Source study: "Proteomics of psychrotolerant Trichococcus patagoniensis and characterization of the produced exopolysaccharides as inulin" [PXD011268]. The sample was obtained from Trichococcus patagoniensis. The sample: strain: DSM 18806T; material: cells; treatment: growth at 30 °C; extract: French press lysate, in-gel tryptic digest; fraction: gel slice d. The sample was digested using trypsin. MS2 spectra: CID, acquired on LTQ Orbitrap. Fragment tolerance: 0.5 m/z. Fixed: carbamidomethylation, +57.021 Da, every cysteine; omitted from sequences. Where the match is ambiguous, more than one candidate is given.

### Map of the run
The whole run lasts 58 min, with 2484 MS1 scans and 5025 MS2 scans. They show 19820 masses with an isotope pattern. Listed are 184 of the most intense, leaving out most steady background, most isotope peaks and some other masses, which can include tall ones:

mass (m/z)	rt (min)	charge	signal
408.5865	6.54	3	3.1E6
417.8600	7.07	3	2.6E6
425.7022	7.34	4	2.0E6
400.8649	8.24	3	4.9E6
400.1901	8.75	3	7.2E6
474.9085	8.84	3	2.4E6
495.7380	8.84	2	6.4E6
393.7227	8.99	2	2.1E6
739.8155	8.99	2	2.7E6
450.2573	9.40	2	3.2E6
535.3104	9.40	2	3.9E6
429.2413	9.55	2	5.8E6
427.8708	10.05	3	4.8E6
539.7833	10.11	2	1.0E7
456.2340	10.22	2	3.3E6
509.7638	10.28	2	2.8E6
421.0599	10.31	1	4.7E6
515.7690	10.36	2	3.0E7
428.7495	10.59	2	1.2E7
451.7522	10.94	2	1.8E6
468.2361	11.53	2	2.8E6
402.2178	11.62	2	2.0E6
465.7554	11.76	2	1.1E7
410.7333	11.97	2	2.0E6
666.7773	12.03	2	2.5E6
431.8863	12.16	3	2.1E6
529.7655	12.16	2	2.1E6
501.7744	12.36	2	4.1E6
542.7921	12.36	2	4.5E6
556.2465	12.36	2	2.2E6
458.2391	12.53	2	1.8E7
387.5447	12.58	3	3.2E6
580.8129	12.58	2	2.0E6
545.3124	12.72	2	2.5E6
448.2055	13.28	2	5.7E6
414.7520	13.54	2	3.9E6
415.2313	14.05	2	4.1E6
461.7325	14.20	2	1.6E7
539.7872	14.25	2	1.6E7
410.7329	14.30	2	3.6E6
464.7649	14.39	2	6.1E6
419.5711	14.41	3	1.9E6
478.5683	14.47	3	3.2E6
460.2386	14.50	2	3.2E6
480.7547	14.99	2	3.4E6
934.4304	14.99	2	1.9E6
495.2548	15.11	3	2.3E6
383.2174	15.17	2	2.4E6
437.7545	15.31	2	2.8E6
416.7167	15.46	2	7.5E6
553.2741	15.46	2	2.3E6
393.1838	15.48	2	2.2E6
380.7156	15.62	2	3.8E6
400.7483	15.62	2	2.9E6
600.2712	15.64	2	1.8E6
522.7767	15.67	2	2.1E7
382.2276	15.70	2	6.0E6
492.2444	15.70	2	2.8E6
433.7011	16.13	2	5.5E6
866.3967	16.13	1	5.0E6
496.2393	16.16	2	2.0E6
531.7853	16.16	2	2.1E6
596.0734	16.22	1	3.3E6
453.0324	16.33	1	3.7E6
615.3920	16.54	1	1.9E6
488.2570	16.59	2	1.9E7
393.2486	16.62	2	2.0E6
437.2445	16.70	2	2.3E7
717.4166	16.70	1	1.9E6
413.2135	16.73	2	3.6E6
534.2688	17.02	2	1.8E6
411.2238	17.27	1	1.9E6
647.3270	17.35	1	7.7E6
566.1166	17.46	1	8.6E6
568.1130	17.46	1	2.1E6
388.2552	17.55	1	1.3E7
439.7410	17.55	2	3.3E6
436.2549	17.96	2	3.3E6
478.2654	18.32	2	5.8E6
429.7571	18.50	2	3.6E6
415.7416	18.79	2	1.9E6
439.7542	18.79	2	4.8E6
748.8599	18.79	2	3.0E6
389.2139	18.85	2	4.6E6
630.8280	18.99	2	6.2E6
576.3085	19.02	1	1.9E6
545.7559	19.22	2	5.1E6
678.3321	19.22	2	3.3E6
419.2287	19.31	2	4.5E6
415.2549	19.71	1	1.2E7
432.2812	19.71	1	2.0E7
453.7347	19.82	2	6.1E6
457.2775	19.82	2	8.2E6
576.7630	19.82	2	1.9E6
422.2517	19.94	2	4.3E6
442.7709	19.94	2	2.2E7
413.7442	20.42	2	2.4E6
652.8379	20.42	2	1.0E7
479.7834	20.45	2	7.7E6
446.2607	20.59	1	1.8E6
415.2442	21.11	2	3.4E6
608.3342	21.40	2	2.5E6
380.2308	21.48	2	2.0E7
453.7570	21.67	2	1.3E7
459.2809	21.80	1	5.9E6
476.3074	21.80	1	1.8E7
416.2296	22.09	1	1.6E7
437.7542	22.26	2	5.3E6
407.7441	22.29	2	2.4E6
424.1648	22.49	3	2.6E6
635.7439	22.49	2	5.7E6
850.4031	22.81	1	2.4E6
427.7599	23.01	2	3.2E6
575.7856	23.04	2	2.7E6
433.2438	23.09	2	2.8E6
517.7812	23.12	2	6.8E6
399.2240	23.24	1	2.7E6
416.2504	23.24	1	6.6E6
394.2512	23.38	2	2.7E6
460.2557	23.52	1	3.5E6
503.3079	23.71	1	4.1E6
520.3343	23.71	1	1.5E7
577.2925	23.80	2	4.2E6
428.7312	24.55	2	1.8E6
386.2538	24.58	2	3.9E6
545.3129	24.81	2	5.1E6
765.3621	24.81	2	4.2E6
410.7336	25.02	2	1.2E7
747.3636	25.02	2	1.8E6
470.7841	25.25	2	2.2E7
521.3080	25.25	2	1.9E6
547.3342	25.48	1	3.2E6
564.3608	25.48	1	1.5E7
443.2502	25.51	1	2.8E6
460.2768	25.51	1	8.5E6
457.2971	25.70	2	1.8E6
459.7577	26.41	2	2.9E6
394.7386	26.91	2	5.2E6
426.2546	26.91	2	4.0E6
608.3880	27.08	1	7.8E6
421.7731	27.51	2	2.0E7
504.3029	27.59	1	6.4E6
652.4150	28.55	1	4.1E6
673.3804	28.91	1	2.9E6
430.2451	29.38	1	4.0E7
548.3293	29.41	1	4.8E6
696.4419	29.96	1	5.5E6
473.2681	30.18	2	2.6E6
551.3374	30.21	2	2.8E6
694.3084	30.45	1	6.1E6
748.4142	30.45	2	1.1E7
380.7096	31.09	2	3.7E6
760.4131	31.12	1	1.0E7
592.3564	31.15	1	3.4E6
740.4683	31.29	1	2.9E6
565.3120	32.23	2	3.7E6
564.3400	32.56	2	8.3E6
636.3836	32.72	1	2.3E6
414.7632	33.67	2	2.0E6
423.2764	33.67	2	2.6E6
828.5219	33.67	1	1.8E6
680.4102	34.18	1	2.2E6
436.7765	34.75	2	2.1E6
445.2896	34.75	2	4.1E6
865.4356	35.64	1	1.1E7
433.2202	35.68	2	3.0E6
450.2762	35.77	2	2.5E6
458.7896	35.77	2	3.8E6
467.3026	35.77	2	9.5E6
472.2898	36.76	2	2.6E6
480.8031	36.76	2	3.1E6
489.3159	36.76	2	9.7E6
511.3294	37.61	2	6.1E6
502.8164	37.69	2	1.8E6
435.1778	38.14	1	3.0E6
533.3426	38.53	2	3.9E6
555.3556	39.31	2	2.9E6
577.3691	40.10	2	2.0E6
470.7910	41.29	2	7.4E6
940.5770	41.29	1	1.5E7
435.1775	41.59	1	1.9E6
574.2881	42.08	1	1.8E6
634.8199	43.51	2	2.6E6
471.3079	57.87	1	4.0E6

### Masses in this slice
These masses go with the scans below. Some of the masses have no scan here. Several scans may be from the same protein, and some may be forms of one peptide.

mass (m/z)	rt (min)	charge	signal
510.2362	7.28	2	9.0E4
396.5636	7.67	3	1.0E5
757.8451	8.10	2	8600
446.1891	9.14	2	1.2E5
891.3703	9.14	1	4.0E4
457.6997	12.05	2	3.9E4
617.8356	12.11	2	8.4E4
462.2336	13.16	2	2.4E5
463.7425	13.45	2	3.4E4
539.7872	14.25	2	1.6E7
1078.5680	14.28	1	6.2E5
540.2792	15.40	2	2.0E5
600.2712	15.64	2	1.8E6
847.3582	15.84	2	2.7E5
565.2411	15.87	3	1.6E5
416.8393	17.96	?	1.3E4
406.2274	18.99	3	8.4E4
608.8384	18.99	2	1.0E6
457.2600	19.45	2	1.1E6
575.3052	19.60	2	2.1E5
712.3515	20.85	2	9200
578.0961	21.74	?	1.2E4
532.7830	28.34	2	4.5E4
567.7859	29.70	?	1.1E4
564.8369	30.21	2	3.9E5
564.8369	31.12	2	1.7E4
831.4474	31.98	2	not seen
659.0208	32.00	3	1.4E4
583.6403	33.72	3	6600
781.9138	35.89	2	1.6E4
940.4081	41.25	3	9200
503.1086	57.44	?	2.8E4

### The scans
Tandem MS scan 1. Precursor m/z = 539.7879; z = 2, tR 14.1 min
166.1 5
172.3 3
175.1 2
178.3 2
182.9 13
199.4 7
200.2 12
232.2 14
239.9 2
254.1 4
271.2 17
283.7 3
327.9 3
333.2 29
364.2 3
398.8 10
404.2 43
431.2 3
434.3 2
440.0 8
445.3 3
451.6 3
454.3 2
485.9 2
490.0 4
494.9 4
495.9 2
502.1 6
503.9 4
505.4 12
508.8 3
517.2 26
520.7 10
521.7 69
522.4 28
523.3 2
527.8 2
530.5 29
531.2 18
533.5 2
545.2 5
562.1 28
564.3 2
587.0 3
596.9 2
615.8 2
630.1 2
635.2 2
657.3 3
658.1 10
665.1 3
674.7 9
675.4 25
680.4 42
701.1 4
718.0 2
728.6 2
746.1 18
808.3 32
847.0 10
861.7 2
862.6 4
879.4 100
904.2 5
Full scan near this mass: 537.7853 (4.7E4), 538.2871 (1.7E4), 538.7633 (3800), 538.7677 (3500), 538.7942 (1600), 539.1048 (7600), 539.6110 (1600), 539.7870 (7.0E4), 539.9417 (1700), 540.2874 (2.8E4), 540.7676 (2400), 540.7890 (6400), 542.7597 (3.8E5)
Explained peaks: 879.4 y8; 404.2 y4; 680.4 y6; 808.3 y7; 333.2 y3; 530.5 parent-H2O(2+); 562.1 b5; 517.2 y5; 675.4 b6; 271.2 b3; 232.2 y2; 182.9 b2-NH3; 200.2 b2; 440.0 y8(2+); 545.2 b5-NH3; 254.1 b3-NH3; 657.3 b6-H2O; 175.1 y1
Ranked matches:
#1 AQAQYIATGR	0.99
Protein: Small ribosomal subunit protein uS9 (rpsI, A0A2T5IHG6)

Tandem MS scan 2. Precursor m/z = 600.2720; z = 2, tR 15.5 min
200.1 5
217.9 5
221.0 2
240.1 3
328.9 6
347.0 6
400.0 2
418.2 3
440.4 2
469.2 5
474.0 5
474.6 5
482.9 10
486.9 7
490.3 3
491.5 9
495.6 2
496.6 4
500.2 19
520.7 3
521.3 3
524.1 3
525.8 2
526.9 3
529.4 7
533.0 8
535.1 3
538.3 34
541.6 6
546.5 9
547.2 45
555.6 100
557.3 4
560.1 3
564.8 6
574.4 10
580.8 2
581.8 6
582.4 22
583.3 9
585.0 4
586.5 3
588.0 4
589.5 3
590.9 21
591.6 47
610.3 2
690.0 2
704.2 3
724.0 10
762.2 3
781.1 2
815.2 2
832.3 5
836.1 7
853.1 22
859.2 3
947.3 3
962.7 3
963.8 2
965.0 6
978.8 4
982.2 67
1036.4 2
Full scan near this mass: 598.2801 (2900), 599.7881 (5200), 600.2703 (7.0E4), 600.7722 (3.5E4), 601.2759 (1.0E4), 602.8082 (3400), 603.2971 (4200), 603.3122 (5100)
Explained peaks: 555.6 b9(2+); 982.2 b8; 853.1 b7; 590.9 parent-H2O(2+); 724.0 b6; 491.5 b8(2+); 836.1 b7-NH3; 328.9 y3-H2O; 347.0 y3; 832.3 y7; 217.9 y2; 815.2 y7-NH3; 221.0 b2; 610.3 b5; 1036.4 y9
Ranked matches:
#1 YGFKNNEEQA	0.99
Protein: Large ribosomal subunit protein bL31B (rpmE2, A0A2T5IF26)

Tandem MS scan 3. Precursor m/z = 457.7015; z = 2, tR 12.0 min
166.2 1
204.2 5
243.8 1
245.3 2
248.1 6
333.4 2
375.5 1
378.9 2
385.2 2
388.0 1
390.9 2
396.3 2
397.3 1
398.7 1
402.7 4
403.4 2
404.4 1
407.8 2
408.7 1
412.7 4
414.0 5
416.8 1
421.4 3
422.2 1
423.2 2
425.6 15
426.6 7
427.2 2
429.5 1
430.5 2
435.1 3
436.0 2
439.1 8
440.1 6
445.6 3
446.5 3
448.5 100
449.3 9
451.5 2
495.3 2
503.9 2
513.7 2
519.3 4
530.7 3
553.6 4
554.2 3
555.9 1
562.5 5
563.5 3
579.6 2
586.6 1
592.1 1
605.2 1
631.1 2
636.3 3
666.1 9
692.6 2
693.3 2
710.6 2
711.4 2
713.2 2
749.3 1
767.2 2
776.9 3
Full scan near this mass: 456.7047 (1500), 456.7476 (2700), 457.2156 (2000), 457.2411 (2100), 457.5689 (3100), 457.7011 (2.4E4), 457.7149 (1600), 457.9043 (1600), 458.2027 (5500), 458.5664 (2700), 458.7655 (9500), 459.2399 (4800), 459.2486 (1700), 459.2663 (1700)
Explained peaks: 448.5 parent-H2O(2+); 666.1 y6; 204.2 y2; 519.3 y5; 396.3 b3; 693.3 b6-H2O
Ranked matches:
#1 M(ox)TFDAEGK	0.99
Protein: Uncharacterized beta-barrel protein YwiB (DUF1934 family) (C8U37_11730, A0A2T5IF32)

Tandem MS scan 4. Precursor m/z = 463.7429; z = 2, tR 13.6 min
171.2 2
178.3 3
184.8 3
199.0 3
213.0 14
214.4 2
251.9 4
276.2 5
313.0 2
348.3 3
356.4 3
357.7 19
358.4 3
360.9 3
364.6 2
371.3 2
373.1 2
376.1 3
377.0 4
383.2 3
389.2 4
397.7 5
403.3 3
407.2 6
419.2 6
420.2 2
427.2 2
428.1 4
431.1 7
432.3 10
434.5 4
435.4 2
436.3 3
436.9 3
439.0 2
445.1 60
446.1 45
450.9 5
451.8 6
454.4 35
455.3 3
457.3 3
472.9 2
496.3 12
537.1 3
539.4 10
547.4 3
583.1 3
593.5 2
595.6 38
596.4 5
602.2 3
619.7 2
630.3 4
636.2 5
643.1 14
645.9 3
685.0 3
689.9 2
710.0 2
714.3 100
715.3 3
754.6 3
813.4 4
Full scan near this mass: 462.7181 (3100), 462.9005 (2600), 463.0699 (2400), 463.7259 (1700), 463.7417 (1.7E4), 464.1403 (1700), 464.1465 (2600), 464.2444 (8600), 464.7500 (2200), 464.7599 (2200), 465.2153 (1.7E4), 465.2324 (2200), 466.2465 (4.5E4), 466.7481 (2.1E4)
Explained peaks: 714.3 y6; 454.4 parent-H2O(2+); 357.7 y6(2+); 213.0 b2; 643.1 y5; 496.3 y4; 431.1 b4; 276.2 y2; 813.4 y7; 715.3 y6 13C
Ranked matches:
#1 LVAM(ox)GYTR	0.99
Protein: Transcription-repair-coupling factor (mfd, A0A2T5IPB0)

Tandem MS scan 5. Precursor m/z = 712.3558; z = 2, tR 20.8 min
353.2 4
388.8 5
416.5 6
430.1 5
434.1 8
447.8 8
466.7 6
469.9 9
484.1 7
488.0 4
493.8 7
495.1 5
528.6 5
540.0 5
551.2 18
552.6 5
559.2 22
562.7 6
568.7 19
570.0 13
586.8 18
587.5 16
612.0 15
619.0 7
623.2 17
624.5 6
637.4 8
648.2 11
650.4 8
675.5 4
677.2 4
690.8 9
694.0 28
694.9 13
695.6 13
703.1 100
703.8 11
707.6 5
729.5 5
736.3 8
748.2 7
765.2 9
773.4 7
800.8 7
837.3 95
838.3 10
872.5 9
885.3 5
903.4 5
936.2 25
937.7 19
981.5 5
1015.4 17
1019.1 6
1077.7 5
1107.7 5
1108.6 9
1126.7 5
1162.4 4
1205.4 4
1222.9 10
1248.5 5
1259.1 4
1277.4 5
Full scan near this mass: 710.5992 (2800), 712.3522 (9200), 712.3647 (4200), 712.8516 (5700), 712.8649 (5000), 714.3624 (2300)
Explained peaks: 703.1 parent-H2O(2+); 837.3 y7; 936.2 y8; 559.2 a6; 623.2 y5; 570.0 b6-NH3; 838.3 y7 13C; 1108.6 y10; 469.9 b5-H2O; 736.3 y6; 773.4 a8; 1277.4 b12; 1205.4 y11-H2O; 488.0 b5
Ranked matches:
#1 VTDN(deam)GVTIEM(ox)TVK	0.80
Protein: Co-chaperonin GroES (groES, A0A2T5I8C8), if the peptide is right

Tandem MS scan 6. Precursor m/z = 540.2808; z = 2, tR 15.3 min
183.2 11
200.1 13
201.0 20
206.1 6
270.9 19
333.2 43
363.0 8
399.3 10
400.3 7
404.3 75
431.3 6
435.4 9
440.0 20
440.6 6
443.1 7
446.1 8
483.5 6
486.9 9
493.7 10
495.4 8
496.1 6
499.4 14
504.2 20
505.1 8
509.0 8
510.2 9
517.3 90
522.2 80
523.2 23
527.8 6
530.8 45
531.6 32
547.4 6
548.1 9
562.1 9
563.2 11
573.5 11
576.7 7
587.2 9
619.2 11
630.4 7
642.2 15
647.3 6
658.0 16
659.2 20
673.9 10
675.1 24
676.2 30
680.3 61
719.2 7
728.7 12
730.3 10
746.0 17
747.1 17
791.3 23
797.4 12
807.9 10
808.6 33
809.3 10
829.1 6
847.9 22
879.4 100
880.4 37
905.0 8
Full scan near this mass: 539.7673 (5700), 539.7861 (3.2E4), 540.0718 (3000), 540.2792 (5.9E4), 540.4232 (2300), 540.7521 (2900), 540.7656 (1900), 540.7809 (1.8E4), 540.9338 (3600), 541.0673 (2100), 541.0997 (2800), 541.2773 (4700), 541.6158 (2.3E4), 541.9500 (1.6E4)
Compared with scan 1, the neutral mass is about 0.99 Da heavier. The peaks in common include scan 1's b2, b3, y3, y4, y5 and y6.
Explained peaks: 517.3 y5; 404.3 y4; 680.3 y6; 333.2 y3; 880.4 y8; 676.2 b6; 791.3 y7-H2O; 659.2 b6-NH3; 270.9 b3; 200.1 b2; 563.2 b5; 809.3 y7; 730.3 b7-NH3; 440.6 y8(2+)
Ranked matches:
#1 AQAQ(deam)YIATGR	0.75
#2 AQ(deam)AQYIATGR	0.15
#3 AQAQYIATGR at M+1	0.05
Protein: Small ribosomal subunit protein uS9 (rpsI, A0A2T5IHG6)

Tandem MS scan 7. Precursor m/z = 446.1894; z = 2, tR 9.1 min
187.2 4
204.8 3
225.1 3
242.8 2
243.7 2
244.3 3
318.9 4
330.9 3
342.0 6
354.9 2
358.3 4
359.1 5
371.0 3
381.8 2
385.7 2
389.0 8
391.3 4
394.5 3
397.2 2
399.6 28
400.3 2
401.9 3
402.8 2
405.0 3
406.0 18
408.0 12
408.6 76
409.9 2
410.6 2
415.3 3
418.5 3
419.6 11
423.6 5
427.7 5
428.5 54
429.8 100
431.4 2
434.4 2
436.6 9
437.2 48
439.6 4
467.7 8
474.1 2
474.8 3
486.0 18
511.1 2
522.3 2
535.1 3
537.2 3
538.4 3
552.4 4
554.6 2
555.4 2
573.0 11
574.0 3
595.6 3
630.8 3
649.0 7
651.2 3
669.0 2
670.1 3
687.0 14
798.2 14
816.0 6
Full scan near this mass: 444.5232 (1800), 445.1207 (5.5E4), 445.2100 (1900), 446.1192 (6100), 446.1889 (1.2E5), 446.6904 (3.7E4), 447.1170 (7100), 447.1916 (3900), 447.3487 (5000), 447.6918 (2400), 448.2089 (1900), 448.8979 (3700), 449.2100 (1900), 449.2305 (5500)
Explained peaks: 437.2 parent-H2O(2+); 486.0 b5; 406.0 y4; 687.0 b7; 798.2 b8-H2O; 573.0 b6; 389.0 y4-NH3; 649.0 y7; 318.9 y3; 670.1 b7-NH3; 669.0 b7-H2O
Ranked matches:
#1 EIGGESNEG	0.99
Protein: Large ribosomal subunit protein uL16 (rplP, A0A2T5IP78)

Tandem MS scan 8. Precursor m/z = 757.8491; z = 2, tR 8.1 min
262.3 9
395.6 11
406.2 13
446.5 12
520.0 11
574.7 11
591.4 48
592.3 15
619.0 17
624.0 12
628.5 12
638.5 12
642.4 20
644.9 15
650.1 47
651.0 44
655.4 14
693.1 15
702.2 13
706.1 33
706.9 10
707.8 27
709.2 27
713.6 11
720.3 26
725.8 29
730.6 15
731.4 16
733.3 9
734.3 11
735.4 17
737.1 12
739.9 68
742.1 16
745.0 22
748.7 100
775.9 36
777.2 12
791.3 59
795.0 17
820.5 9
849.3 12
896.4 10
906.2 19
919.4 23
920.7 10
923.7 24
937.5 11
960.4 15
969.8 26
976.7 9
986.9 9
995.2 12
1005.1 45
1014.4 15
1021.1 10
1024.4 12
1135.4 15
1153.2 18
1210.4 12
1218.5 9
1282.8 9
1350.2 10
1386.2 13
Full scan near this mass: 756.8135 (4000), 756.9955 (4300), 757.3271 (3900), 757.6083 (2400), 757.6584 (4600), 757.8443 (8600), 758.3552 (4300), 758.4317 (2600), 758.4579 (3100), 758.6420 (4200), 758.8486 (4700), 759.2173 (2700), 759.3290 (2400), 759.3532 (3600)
Explained peaks: 748.7 parent-H2O(2+); 791.3 y8; 591.4 y6; 706.1 b6-H2O; 720.3 y7; 919.4 y9; 906.2 b8-H2O; 592.3 y6 13C; 1135.4 y11-H2O; 406.2 y4; 777.2 b7-H2O; 995.2 b9; 520.0 y5
Ranked matches:
#1 LTM(ox)M(ox)SQAEANSATK	0.99
Protein: Membrane protein insertase YidC (yidC, A0A2T5IIH7)

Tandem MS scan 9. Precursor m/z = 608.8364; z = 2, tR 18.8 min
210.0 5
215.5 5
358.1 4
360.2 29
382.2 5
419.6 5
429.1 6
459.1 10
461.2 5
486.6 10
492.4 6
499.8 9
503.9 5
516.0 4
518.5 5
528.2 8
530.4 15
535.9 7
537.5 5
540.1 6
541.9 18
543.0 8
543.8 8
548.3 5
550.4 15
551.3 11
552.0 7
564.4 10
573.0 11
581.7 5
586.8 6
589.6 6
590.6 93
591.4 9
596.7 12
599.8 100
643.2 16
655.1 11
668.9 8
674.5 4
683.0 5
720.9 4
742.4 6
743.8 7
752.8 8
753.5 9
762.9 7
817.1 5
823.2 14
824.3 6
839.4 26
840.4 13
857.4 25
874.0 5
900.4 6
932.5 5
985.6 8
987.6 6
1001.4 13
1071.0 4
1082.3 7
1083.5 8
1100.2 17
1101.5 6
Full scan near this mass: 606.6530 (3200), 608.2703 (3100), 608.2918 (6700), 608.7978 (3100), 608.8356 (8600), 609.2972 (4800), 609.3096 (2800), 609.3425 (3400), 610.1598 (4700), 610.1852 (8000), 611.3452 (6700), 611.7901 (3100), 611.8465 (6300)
Explained peaks: 599.8 parent-H2O(2+); 360.2 y4; 839.4 b9-H2O; 857.4 b9; 643.2 y7; 530.4 y6; 1001.4 y11; 459.1 y5; 985.6 b11; 900.4 y10; 742.4 y8
Ranked matches:
#1 SQTGTVIAVGAGR	0.99
Protein: Co-chaperonin GroES (groES, A0A2T5I8C8)

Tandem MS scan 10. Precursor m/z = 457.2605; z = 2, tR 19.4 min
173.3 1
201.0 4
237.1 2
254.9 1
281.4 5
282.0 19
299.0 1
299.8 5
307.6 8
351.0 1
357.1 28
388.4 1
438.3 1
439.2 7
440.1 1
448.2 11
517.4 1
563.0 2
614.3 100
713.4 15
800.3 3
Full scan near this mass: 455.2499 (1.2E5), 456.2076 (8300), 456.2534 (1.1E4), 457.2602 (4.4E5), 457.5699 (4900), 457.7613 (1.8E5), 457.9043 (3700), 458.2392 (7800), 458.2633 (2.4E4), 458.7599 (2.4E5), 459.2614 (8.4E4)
Explained peaks: 614.3 y5; 357.1 y6(2+); 282.0 b3-H2O; 713.4 y6; 448.2 parent-H2O(2+); 307.6 y5(2+); 201.0 b2; 800.3 y7
Ranked matches:
#1 LSVPENVR	0.99
Protein: Redox-sensing transcriptional repressor Rex (rex, A0A2T5I8B5)

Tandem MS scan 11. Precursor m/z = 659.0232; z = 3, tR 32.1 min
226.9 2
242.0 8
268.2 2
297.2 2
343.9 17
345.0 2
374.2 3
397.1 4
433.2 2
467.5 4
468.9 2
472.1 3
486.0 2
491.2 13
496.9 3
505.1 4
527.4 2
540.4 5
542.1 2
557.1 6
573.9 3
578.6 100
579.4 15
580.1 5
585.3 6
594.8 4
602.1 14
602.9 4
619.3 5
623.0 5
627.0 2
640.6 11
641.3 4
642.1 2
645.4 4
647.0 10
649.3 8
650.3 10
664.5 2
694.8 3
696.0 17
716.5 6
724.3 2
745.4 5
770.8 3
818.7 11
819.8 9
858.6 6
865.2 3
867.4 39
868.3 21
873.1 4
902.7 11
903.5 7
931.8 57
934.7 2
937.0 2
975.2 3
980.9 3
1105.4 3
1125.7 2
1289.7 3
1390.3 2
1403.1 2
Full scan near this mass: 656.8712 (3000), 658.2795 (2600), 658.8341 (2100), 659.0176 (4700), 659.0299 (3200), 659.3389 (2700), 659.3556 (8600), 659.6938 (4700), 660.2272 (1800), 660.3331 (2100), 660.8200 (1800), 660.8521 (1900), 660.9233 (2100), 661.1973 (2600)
Explained peaks: 578.6 y17(3+); 931.8 y19(2+); 867.4 y17(2+); 343.9 b7(2+); 696.0 y14(2+); 818.7 y16(2+); 902.7 y18(2+); 585.3 b6; 745.4 y15(2+); 645.4 y13(2+); 1289.7 y13
Ranked matches:
#1 IGAPFVTGASVEGTVEKQGK	0.90
Protein: Large ribosomal subunit protein bL21 (rplU, A0A2T5IR67)

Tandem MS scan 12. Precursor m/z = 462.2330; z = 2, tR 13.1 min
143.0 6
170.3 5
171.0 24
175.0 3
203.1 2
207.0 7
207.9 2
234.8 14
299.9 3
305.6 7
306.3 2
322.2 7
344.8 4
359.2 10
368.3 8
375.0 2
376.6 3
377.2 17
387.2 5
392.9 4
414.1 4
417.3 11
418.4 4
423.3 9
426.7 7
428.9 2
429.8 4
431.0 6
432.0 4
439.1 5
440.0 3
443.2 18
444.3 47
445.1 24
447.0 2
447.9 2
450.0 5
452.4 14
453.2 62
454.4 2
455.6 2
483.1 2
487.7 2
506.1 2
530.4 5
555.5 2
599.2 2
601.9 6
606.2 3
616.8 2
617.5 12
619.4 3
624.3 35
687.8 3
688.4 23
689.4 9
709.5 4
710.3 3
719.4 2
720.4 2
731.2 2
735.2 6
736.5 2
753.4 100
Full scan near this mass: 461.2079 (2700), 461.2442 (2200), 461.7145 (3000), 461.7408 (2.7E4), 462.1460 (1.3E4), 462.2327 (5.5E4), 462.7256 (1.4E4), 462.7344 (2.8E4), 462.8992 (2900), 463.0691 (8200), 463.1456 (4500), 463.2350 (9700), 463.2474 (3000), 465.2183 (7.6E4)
Explained peaks: 753.4 y6; 453.2 parent-H2O(2+); 624.3 y5; 171.0 b2; 377.2 y6(2+); 359.2 a4; 423.3 y3; 322.2 y2; 143.0 a2; 387.2 b4; 175.0 y1
Ranked matches:
#1 AVESNTFR	0.99
Protein: Uncharacterized protein (C8U37_1382, A0A2T5I6W6)

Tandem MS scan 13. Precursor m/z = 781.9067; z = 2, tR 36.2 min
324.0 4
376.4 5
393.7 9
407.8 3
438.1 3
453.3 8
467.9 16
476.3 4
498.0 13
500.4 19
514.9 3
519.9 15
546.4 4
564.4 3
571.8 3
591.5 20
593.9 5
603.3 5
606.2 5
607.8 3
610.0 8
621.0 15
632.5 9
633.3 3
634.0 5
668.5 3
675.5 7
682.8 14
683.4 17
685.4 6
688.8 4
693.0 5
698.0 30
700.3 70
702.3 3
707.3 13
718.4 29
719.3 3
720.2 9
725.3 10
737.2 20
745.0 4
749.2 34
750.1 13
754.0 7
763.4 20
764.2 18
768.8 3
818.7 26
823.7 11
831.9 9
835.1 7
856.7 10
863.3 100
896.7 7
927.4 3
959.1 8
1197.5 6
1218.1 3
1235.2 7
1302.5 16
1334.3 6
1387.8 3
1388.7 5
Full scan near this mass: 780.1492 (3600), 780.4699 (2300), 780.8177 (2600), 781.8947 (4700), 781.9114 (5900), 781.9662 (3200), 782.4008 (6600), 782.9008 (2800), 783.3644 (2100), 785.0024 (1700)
Explained peaks: 863.3 b8; 700.3 y6; 683.4 y6-NH3; 1302.5 y12; 707.3 b6; 725.3 y13(2+); 603.3 y5; 1388.7 b13; 927.4 y9
Ranked matches:
#1 IM(ox)FEVAGVPEEVAR	0.90
Protein: Large ribosomal subunit protein uL16 (rplP, A0A2T5IP78)

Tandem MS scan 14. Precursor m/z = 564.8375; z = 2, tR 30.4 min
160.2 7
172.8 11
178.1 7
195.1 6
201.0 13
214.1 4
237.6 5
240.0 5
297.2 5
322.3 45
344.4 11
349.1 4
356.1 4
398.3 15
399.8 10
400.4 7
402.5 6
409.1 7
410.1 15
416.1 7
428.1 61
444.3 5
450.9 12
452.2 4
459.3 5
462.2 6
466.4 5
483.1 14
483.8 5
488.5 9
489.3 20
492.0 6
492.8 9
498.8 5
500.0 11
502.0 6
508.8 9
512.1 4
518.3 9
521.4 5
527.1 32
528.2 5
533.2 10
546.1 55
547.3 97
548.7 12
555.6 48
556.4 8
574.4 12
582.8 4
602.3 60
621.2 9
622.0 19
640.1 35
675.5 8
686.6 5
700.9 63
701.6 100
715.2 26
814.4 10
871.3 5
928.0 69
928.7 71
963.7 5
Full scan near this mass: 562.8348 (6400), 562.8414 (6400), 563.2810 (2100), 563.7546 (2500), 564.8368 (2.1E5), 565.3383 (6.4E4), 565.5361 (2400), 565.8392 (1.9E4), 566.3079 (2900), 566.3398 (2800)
Explained peaks: 701.6 y7; 928.7 y10; 428.1 b5; 602.3 y6; 555.6 parent-H2O(2+); 640.1 b7; 527.1 b6; 489.3 y5; 410.1 b5-H2O; 201.0 b2; 172.8 a2; 814.4 y8; 297.2 b4-H2O; 521.4 y11(2+); 240.0 b3-H2O; 528.2 b6 13C
Ranked matches:
#1 SIGGIVLPSSAK	0.99
Protein: Co-chaperonin GroES (groES, A0A2T5I8C8)

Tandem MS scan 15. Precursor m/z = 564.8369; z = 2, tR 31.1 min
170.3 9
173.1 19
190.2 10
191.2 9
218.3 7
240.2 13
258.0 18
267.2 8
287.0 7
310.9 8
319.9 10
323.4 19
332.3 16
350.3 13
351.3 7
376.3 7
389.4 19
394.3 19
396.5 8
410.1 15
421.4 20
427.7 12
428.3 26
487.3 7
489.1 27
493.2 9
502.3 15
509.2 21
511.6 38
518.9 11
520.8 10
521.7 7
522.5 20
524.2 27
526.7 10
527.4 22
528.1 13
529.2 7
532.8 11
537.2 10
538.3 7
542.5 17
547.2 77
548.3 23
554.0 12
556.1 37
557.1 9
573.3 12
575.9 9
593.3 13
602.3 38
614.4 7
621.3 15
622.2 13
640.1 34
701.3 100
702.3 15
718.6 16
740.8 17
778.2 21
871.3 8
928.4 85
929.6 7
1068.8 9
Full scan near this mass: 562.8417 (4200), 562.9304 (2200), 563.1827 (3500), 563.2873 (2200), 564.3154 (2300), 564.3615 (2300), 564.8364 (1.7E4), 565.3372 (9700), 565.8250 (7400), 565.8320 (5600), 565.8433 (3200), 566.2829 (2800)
The same precursor as scan 14. Shared peaks include that scan's b5, b6, b7, y5, y6, y7 and y10.
Explained peaks: 701.3 y7; 928.4 y10; 602.3 y6; 556.1 parent-H2O(2+); 640.1 b7; 489.1 y5; 428.3 b5; 527.4 b6; 509.2 b6-H2O; 173.1 a2; 258.0 b3; 702.3 y7 13C; 410.1 b5-H2O; 240.2 b3-H2O; 871.3 y9; 218.3 y2; 929.6 y10 13C
Ranked matches:
#1 SIGGIVLPSSAK	0.99
Protein: Co-chaperonin GroES (groES, A0A2T5I8C8)

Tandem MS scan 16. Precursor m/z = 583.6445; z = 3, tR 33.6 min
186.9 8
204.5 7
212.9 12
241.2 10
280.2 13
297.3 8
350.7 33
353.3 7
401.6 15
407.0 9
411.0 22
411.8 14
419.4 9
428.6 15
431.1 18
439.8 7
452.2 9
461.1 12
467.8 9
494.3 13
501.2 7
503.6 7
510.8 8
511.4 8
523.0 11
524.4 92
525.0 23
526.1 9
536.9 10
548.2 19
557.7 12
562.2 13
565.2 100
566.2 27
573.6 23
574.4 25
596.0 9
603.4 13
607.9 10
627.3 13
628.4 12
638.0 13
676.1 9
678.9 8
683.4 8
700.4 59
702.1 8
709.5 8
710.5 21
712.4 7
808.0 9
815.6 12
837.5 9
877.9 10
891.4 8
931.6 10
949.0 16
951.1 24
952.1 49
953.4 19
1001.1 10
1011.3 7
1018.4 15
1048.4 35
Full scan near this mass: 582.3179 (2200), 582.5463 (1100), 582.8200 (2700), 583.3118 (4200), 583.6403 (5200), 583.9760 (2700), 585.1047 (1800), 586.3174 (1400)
Explained peaks: 700.4 y6; 1048.4 b10; 350.7 y6(2+); 525.0 b10(2+); 573.6 b11(2+); 428.6 y8(2+); 638.0 b12(2+); 603.4 y5; 683.4 y6-NH3; 297.3 b5(2+)
Ranked matches:
#1 GKIM(ox)FEVAGVPEEVAR at M+1	0.65
Protein: Large ribosomal subunit protein uL16 (rplP, A0A2T5IP78), if the peptide is right

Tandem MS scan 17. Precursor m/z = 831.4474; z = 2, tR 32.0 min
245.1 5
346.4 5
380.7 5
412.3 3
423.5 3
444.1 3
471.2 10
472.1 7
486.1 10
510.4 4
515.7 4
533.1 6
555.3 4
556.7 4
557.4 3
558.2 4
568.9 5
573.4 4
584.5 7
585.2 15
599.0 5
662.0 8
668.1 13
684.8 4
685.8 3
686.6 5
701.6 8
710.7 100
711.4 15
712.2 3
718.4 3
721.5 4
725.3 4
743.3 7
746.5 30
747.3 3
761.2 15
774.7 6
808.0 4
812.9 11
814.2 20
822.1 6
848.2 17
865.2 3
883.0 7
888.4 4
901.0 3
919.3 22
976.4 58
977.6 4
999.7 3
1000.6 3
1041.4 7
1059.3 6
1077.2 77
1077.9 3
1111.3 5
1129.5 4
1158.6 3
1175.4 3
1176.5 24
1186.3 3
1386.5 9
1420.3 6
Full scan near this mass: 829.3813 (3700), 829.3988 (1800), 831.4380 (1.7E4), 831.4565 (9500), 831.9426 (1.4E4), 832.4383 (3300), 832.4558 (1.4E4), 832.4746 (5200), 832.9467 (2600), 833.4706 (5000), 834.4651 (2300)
Compared with scan 11, this peptide measures about 313.17 Da lighter. Shared peaks include that scan's b6. Moved by the same mass, divided by the ion's charge: that scan's y13 to 976.4 (y10 here), y17(2+) to 710.7 (y14(2+) here), y18(2+) to 746.5 (y15(2+) here), y19(2+) to 774.7 (y16(2+) here).
Explained peaks: 710.7 y14(2+); 1077.2 y11; 976.4 y10; 746.5 y15(2+); 1176.5 y12; 919.3 y9; 814.2 b9; 848.2 y8; 761.2 y7; 585.2 b6; 668.1 b7-H2O; 486.1 b5; 1386.5 b15; 662.0 y6; 533.1 y5; 774.7 y16(2+); 1059.3 y11-H2O; 1111.3 b12-H2O; 1129.5 b12; 977.6 y10 13C; 725.3 b8-H2O; 1186.3 b13
Ranked matches:
#1 IGAPFVTGASVEGTVEK	0.99
Protein: Large ribosomal subunit protein bL21 (rplU, A0A2T5IR67)

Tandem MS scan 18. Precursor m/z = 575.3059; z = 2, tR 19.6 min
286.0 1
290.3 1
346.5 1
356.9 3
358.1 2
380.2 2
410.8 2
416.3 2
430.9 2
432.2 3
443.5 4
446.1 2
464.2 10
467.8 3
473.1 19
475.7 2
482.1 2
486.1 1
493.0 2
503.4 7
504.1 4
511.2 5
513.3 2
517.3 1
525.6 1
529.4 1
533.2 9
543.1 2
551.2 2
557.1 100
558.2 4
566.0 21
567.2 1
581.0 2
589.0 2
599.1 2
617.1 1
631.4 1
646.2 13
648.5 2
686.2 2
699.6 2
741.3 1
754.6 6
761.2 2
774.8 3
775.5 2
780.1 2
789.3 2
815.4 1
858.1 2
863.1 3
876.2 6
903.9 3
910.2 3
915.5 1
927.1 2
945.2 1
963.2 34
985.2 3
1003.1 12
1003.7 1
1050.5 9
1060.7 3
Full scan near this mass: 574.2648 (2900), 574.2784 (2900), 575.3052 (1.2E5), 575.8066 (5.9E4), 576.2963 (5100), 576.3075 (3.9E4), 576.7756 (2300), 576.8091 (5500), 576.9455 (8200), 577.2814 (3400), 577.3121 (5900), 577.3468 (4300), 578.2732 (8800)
Explained peaks: 963.2 y9; 566.0 parent-H2O(2+); 473.1 y9-H2O(2+); 646.2 y6; 1003.1 b10; 1050.5 y10; 533.2 y5; 504.1 b5; 356.9 b4-H2O; 985.2 b10-H2O; 446.1 y4
Ranked matches:
#1 VSSTELSEAVK	0.99
Protein: Redox-sensing transcriptional repressor Rex (rex, A0A2T5I8B5)

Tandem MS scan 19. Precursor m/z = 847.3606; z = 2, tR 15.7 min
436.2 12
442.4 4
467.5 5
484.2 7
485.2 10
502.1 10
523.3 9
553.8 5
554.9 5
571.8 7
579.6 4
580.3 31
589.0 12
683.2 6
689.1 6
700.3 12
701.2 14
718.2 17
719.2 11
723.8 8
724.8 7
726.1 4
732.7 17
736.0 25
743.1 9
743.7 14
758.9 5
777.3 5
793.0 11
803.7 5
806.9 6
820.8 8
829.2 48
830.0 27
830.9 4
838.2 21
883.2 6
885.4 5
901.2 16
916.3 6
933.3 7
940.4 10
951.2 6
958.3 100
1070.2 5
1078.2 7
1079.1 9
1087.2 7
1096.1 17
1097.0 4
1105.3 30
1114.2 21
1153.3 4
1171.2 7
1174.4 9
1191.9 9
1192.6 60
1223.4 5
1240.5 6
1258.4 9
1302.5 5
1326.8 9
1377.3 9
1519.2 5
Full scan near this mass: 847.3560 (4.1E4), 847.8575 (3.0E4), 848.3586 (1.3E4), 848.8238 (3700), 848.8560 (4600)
Explained peaks: 958.3 y10; 1192.6 y12; 580.3 y6; 1105.3 y11; 736.0 b7; 838.2 parent-H2O(2+); 1114.2 b11; 732.7 y15(2+); 718.2 b7-H2O; 901.2 y9; 589.0 b6; 436.2 y4; 793.0 b8; 502.1 b5; 940.4 y10-H2O; 485.2 b5-NH3; 1174.4 y12-H2O; 1258.4 b13; 523.3 y5; 1377.3 y14; 743.1 y7; 1171.2 b12; 933.3 b10-H2O; 484.2 b5-H2O; 1240.5 b13-H2O; 951.2 b10; 883.2 y9-H2O; 689.1 y14(2+); 1302.5 y13-H2O; 1153.3 b12-H2O; 726.1 y7-NH3
Ranked matches:
#1 NDSGQSFGGTYGSSSSR	0.99
Protein: Phage shock protein C (PspC) family protein (C8U37_106139, A0A2T5IMG1)

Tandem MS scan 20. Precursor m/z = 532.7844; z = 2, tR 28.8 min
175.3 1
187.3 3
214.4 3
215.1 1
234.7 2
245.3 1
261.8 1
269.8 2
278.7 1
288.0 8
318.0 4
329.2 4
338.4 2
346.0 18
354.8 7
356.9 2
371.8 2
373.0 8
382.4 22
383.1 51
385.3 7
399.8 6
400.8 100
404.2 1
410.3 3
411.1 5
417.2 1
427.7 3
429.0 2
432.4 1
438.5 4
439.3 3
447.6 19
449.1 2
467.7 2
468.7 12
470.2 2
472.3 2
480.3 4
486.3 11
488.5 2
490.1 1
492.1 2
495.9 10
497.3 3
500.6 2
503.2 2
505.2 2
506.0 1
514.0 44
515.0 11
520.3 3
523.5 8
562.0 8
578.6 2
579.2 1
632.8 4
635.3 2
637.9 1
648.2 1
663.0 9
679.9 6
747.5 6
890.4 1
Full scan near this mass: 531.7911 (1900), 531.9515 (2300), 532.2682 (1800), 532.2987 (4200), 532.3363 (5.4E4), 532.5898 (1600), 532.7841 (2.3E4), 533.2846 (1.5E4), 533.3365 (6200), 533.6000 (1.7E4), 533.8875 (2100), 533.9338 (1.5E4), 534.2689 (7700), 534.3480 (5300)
Explained peaks: 447.6 y7(2+); 486.3 y4; 288.0 y2; 385.3 y3; 747.5 y6; 318.0 b3
Ranked matches:
#1 GIM(ox)NFTPIR	0.99
Protein: Redox-sensing transcriptional repressor Rex (rex, A0A2T5I8B5)

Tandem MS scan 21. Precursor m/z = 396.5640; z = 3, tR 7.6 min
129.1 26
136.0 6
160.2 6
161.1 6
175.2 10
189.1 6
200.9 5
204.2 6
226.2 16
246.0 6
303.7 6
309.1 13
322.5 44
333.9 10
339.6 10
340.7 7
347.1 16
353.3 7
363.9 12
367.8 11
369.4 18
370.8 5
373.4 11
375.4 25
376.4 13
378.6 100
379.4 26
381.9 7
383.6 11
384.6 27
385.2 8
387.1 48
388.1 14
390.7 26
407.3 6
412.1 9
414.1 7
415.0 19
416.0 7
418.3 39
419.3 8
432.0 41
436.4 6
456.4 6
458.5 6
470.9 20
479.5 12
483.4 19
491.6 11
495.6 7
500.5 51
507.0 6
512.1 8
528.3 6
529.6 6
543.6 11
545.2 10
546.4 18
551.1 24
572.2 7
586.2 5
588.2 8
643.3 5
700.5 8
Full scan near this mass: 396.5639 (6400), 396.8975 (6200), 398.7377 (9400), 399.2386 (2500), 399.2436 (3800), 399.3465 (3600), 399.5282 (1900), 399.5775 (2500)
Explained peaks: 378.6 y7(2+); 500.5 y9(2+); 322.5 y6(2+); 432.0 b4; 418.3 y4; 390.7 parent-H2O(3+); 551.1 y10(2+); 546.4 y5; 347.1 y3; 367.8 y10(3+); 545.2 b5; 175.2 y1; 419.3 y4 13C; 436.4 y8(2+); 189.1 b2; 161.1 a2; 246.0 y2; 643.3 y6
Ranked matches:
#1 STKDIPKATAR	0.99
Protein: Redox-sensing transcriptional repressor Rex (rex, A0A2T5I8B5)

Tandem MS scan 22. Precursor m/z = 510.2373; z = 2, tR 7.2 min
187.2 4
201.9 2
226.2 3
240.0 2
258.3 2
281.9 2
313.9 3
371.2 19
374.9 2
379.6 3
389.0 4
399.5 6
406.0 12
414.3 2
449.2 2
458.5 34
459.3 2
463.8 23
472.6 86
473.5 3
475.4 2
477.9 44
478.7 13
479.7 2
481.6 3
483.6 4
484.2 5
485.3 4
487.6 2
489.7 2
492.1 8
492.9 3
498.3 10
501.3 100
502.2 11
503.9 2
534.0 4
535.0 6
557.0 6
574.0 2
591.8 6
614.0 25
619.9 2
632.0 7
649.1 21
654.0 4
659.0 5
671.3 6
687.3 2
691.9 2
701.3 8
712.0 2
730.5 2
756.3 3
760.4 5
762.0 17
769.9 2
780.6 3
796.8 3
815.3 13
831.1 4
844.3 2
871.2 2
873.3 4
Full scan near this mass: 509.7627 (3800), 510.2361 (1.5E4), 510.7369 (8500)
Against scan 7, this peptide measures about 128.10 Da heavier. Recurring here: scan 7's y4 and y7. Moved by the same mass: scan 7's b5 to 614.0 (b6 here), b6 to 701.3 (b7 here), b7 to 815.3 (b8 here).
Explained peaks: 501.3 parent-H2O(2+); 472.6 b9(2+); 614.0 b6; 649.1 y7; 371.2 b3; 762.0 y8; 815.3 b8; 406.0 y4; 701.3 b7; 535.0 y5; 389.0 y4-NH3; 240.0 b2-H2O; 574.0 y6-H2O
Ranked matches:
#1 KEIGGESNEG	0.99
Protein: Large ribosomal subunit protein uL16 (rplP, A0A2T5IP78)

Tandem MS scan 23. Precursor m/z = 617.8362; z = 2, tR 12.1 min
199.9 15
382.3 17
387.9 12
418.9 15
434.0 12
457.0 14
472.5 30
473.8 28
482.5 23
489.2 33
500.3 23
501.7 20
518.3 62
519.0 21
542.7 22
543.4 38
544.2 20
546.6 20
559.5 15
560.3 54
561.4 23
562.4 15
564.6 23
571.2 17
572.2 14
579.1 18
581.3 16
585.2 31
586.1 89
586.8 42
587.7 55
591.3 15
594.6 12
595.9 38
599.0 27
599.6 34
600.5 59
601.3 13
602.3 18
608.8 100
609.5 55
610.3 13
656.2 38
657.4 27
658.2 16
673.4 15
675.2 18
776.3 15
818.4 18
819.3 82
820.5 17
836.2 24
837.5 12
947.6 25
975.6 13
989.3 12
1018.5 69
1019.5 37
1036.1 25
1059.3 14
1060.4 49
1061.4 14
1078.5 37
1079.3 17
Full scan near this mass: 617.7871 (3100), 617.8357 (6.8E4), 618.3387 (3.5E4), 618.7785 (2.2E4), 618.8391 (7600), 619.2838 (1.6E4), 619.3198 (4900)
Compared with scan 1, the neutral mass is about 156.10 Da heavier. Recurring here: scan 1's b2 and b6. Moved by the same mass, divided by the ion's charge: that scan's y3 to 489.2 (y4 here), y4 to 560.3 (y5 here), y5 to 673.4 (y6 here), y6 to 836.2 (y7 here), y8(2+) to 518.3 (y9(2+) here).
Explained peaks: 608.8 parent-H2O(2+); 518.3 y9(2+); 560.3 y5; 1060.4 b10; 489.2 y4; 836.2 y7; 561.4 y5 13C; 818.4 y7-H2O; 675.2 b6; 673.4 y6; 199.9 b2; 418.9 y7(2+); 1061.4 b10 13C
Ranked matches:
#1 AQAQYIATGRR	0.99
Protein: Small ribosomal subunit protein uS9 (rpsI, A0A2T5IHG6)

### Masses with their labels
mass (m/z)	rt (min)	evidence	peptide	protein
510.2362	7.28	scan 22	KEIGGESNEG	rplP
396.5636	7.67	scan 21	STKDIPKATAR	rex
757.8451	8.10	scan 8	LTM(ox)M(ox)SQAEANSATK	yidC
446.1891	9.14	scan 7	EIGGESNEG	rplP
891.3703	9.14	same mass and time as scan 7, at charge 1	EIGGESNEG	rplP
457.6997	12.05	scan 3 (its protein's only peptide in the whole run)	M(ox)TFDAEGK	Uncharacterized beta-barrel protein YwiB (DUF1934 family) (A0A2T5IF32) (rests on one peptide)
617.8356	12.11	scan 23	AQAQYIATGRR	rpsI
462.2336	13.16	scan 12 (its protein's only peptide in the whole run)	AVESNTFR	Uncharacterized protein (A0A2T5I6W6) (rests on one peptide)
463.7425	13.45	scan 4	LVAM(ox)GYTR	mfd
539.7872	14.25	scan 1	AQAQYIATGR	rpsI
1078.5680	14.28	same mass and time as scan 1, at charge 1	AQAQYIATGR	rpsI
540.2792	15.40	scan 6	AQAQ(deam)YIATGR (modification uncertain)	rpsI
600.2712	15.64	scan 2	YGFKNNEEQA	rpmE2
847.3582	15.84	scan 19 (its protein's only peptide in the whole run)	NDSGQSFGGTYGSSSSR	Phage shock protein C (PspC) family protein (A0A2T5IMG1) (rests on one peptide)
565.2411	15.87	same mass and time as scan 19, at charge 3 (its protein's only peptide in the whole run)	NDSGQSFGGTYGSSSSR	Phage shock protein C (PspC) family protein (A0A2T5IMG1) (rests on one peptide)
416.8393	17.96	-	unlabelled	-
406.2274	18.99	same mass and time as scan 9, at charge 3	SQTGTVIAVGAGR	groES
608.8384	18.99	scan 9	SQTGTVIAVGAGR	groES
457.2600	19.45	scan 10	LSVPENVR	rex
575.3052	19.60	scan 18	VSSTELSEAVK	rex
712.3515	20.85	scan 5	VTDN(deam)GVTIEM(ox)TVK (uncertain)	groES, if the peptide is right
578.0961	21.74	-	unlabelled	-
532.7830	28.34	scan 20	GIM(ox)NFTPIR	rex
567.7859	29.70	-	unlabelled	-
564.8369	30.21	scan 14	SIGGIVLPSSAK	groES
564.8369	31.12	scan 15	SIGGIVLPSSAK	groES
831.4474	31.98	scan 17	IGAPFVTGASVEGTVEK	rplU
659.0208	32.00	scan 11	IGAPFVTGASVEGTVEKQGK	rplU
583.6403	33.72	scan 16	GKIM(ox)FEVAGVPEEVAR at M+1 (uncertain)	rplP, if the peptide is right
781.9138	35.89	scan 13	IM(ox)FEVAGVPEEVAR	rplP
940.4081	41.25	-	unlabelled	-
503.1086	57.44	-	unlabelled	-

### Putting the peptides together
- Scans 1, 6 and 23: 2 peptides of Small ribosomal subunit protein uS9 (rpsI, A0A2T5IHG6). These scans cover residues 2-12 of its 130 residues.
- Scans 7, 13 and 22: 3 peptides of Large ribosomal subunit protein uL16 (rplP, A0A2T5IP78). These scans cover residues 102-115 and 135-144 of its 144 residues. Scan 16 may belong here too.
- Scans 9, 14 and 15: 2 peptides of Co-chaperonin GroES (groES, A0A2T5I8C8). These scans cover residues 20-31 and 34-46 of its 94 residues. Scan 5 may belong here too.
- Scans 10, 18, 20 and 21: 4 peptides of Redox-sensing transcriptional repressor Rex (rex, A0A2T5I8B5). These scans cover residues 2-12, 32-42 and 172-188 of its 210 residues.
- Scans 11 and 17: 2 peptides of Large ribosomal subunit protein bL21 (rplU, A0A2T5IR67). These scans cover residues 48-67 of its 102 residues.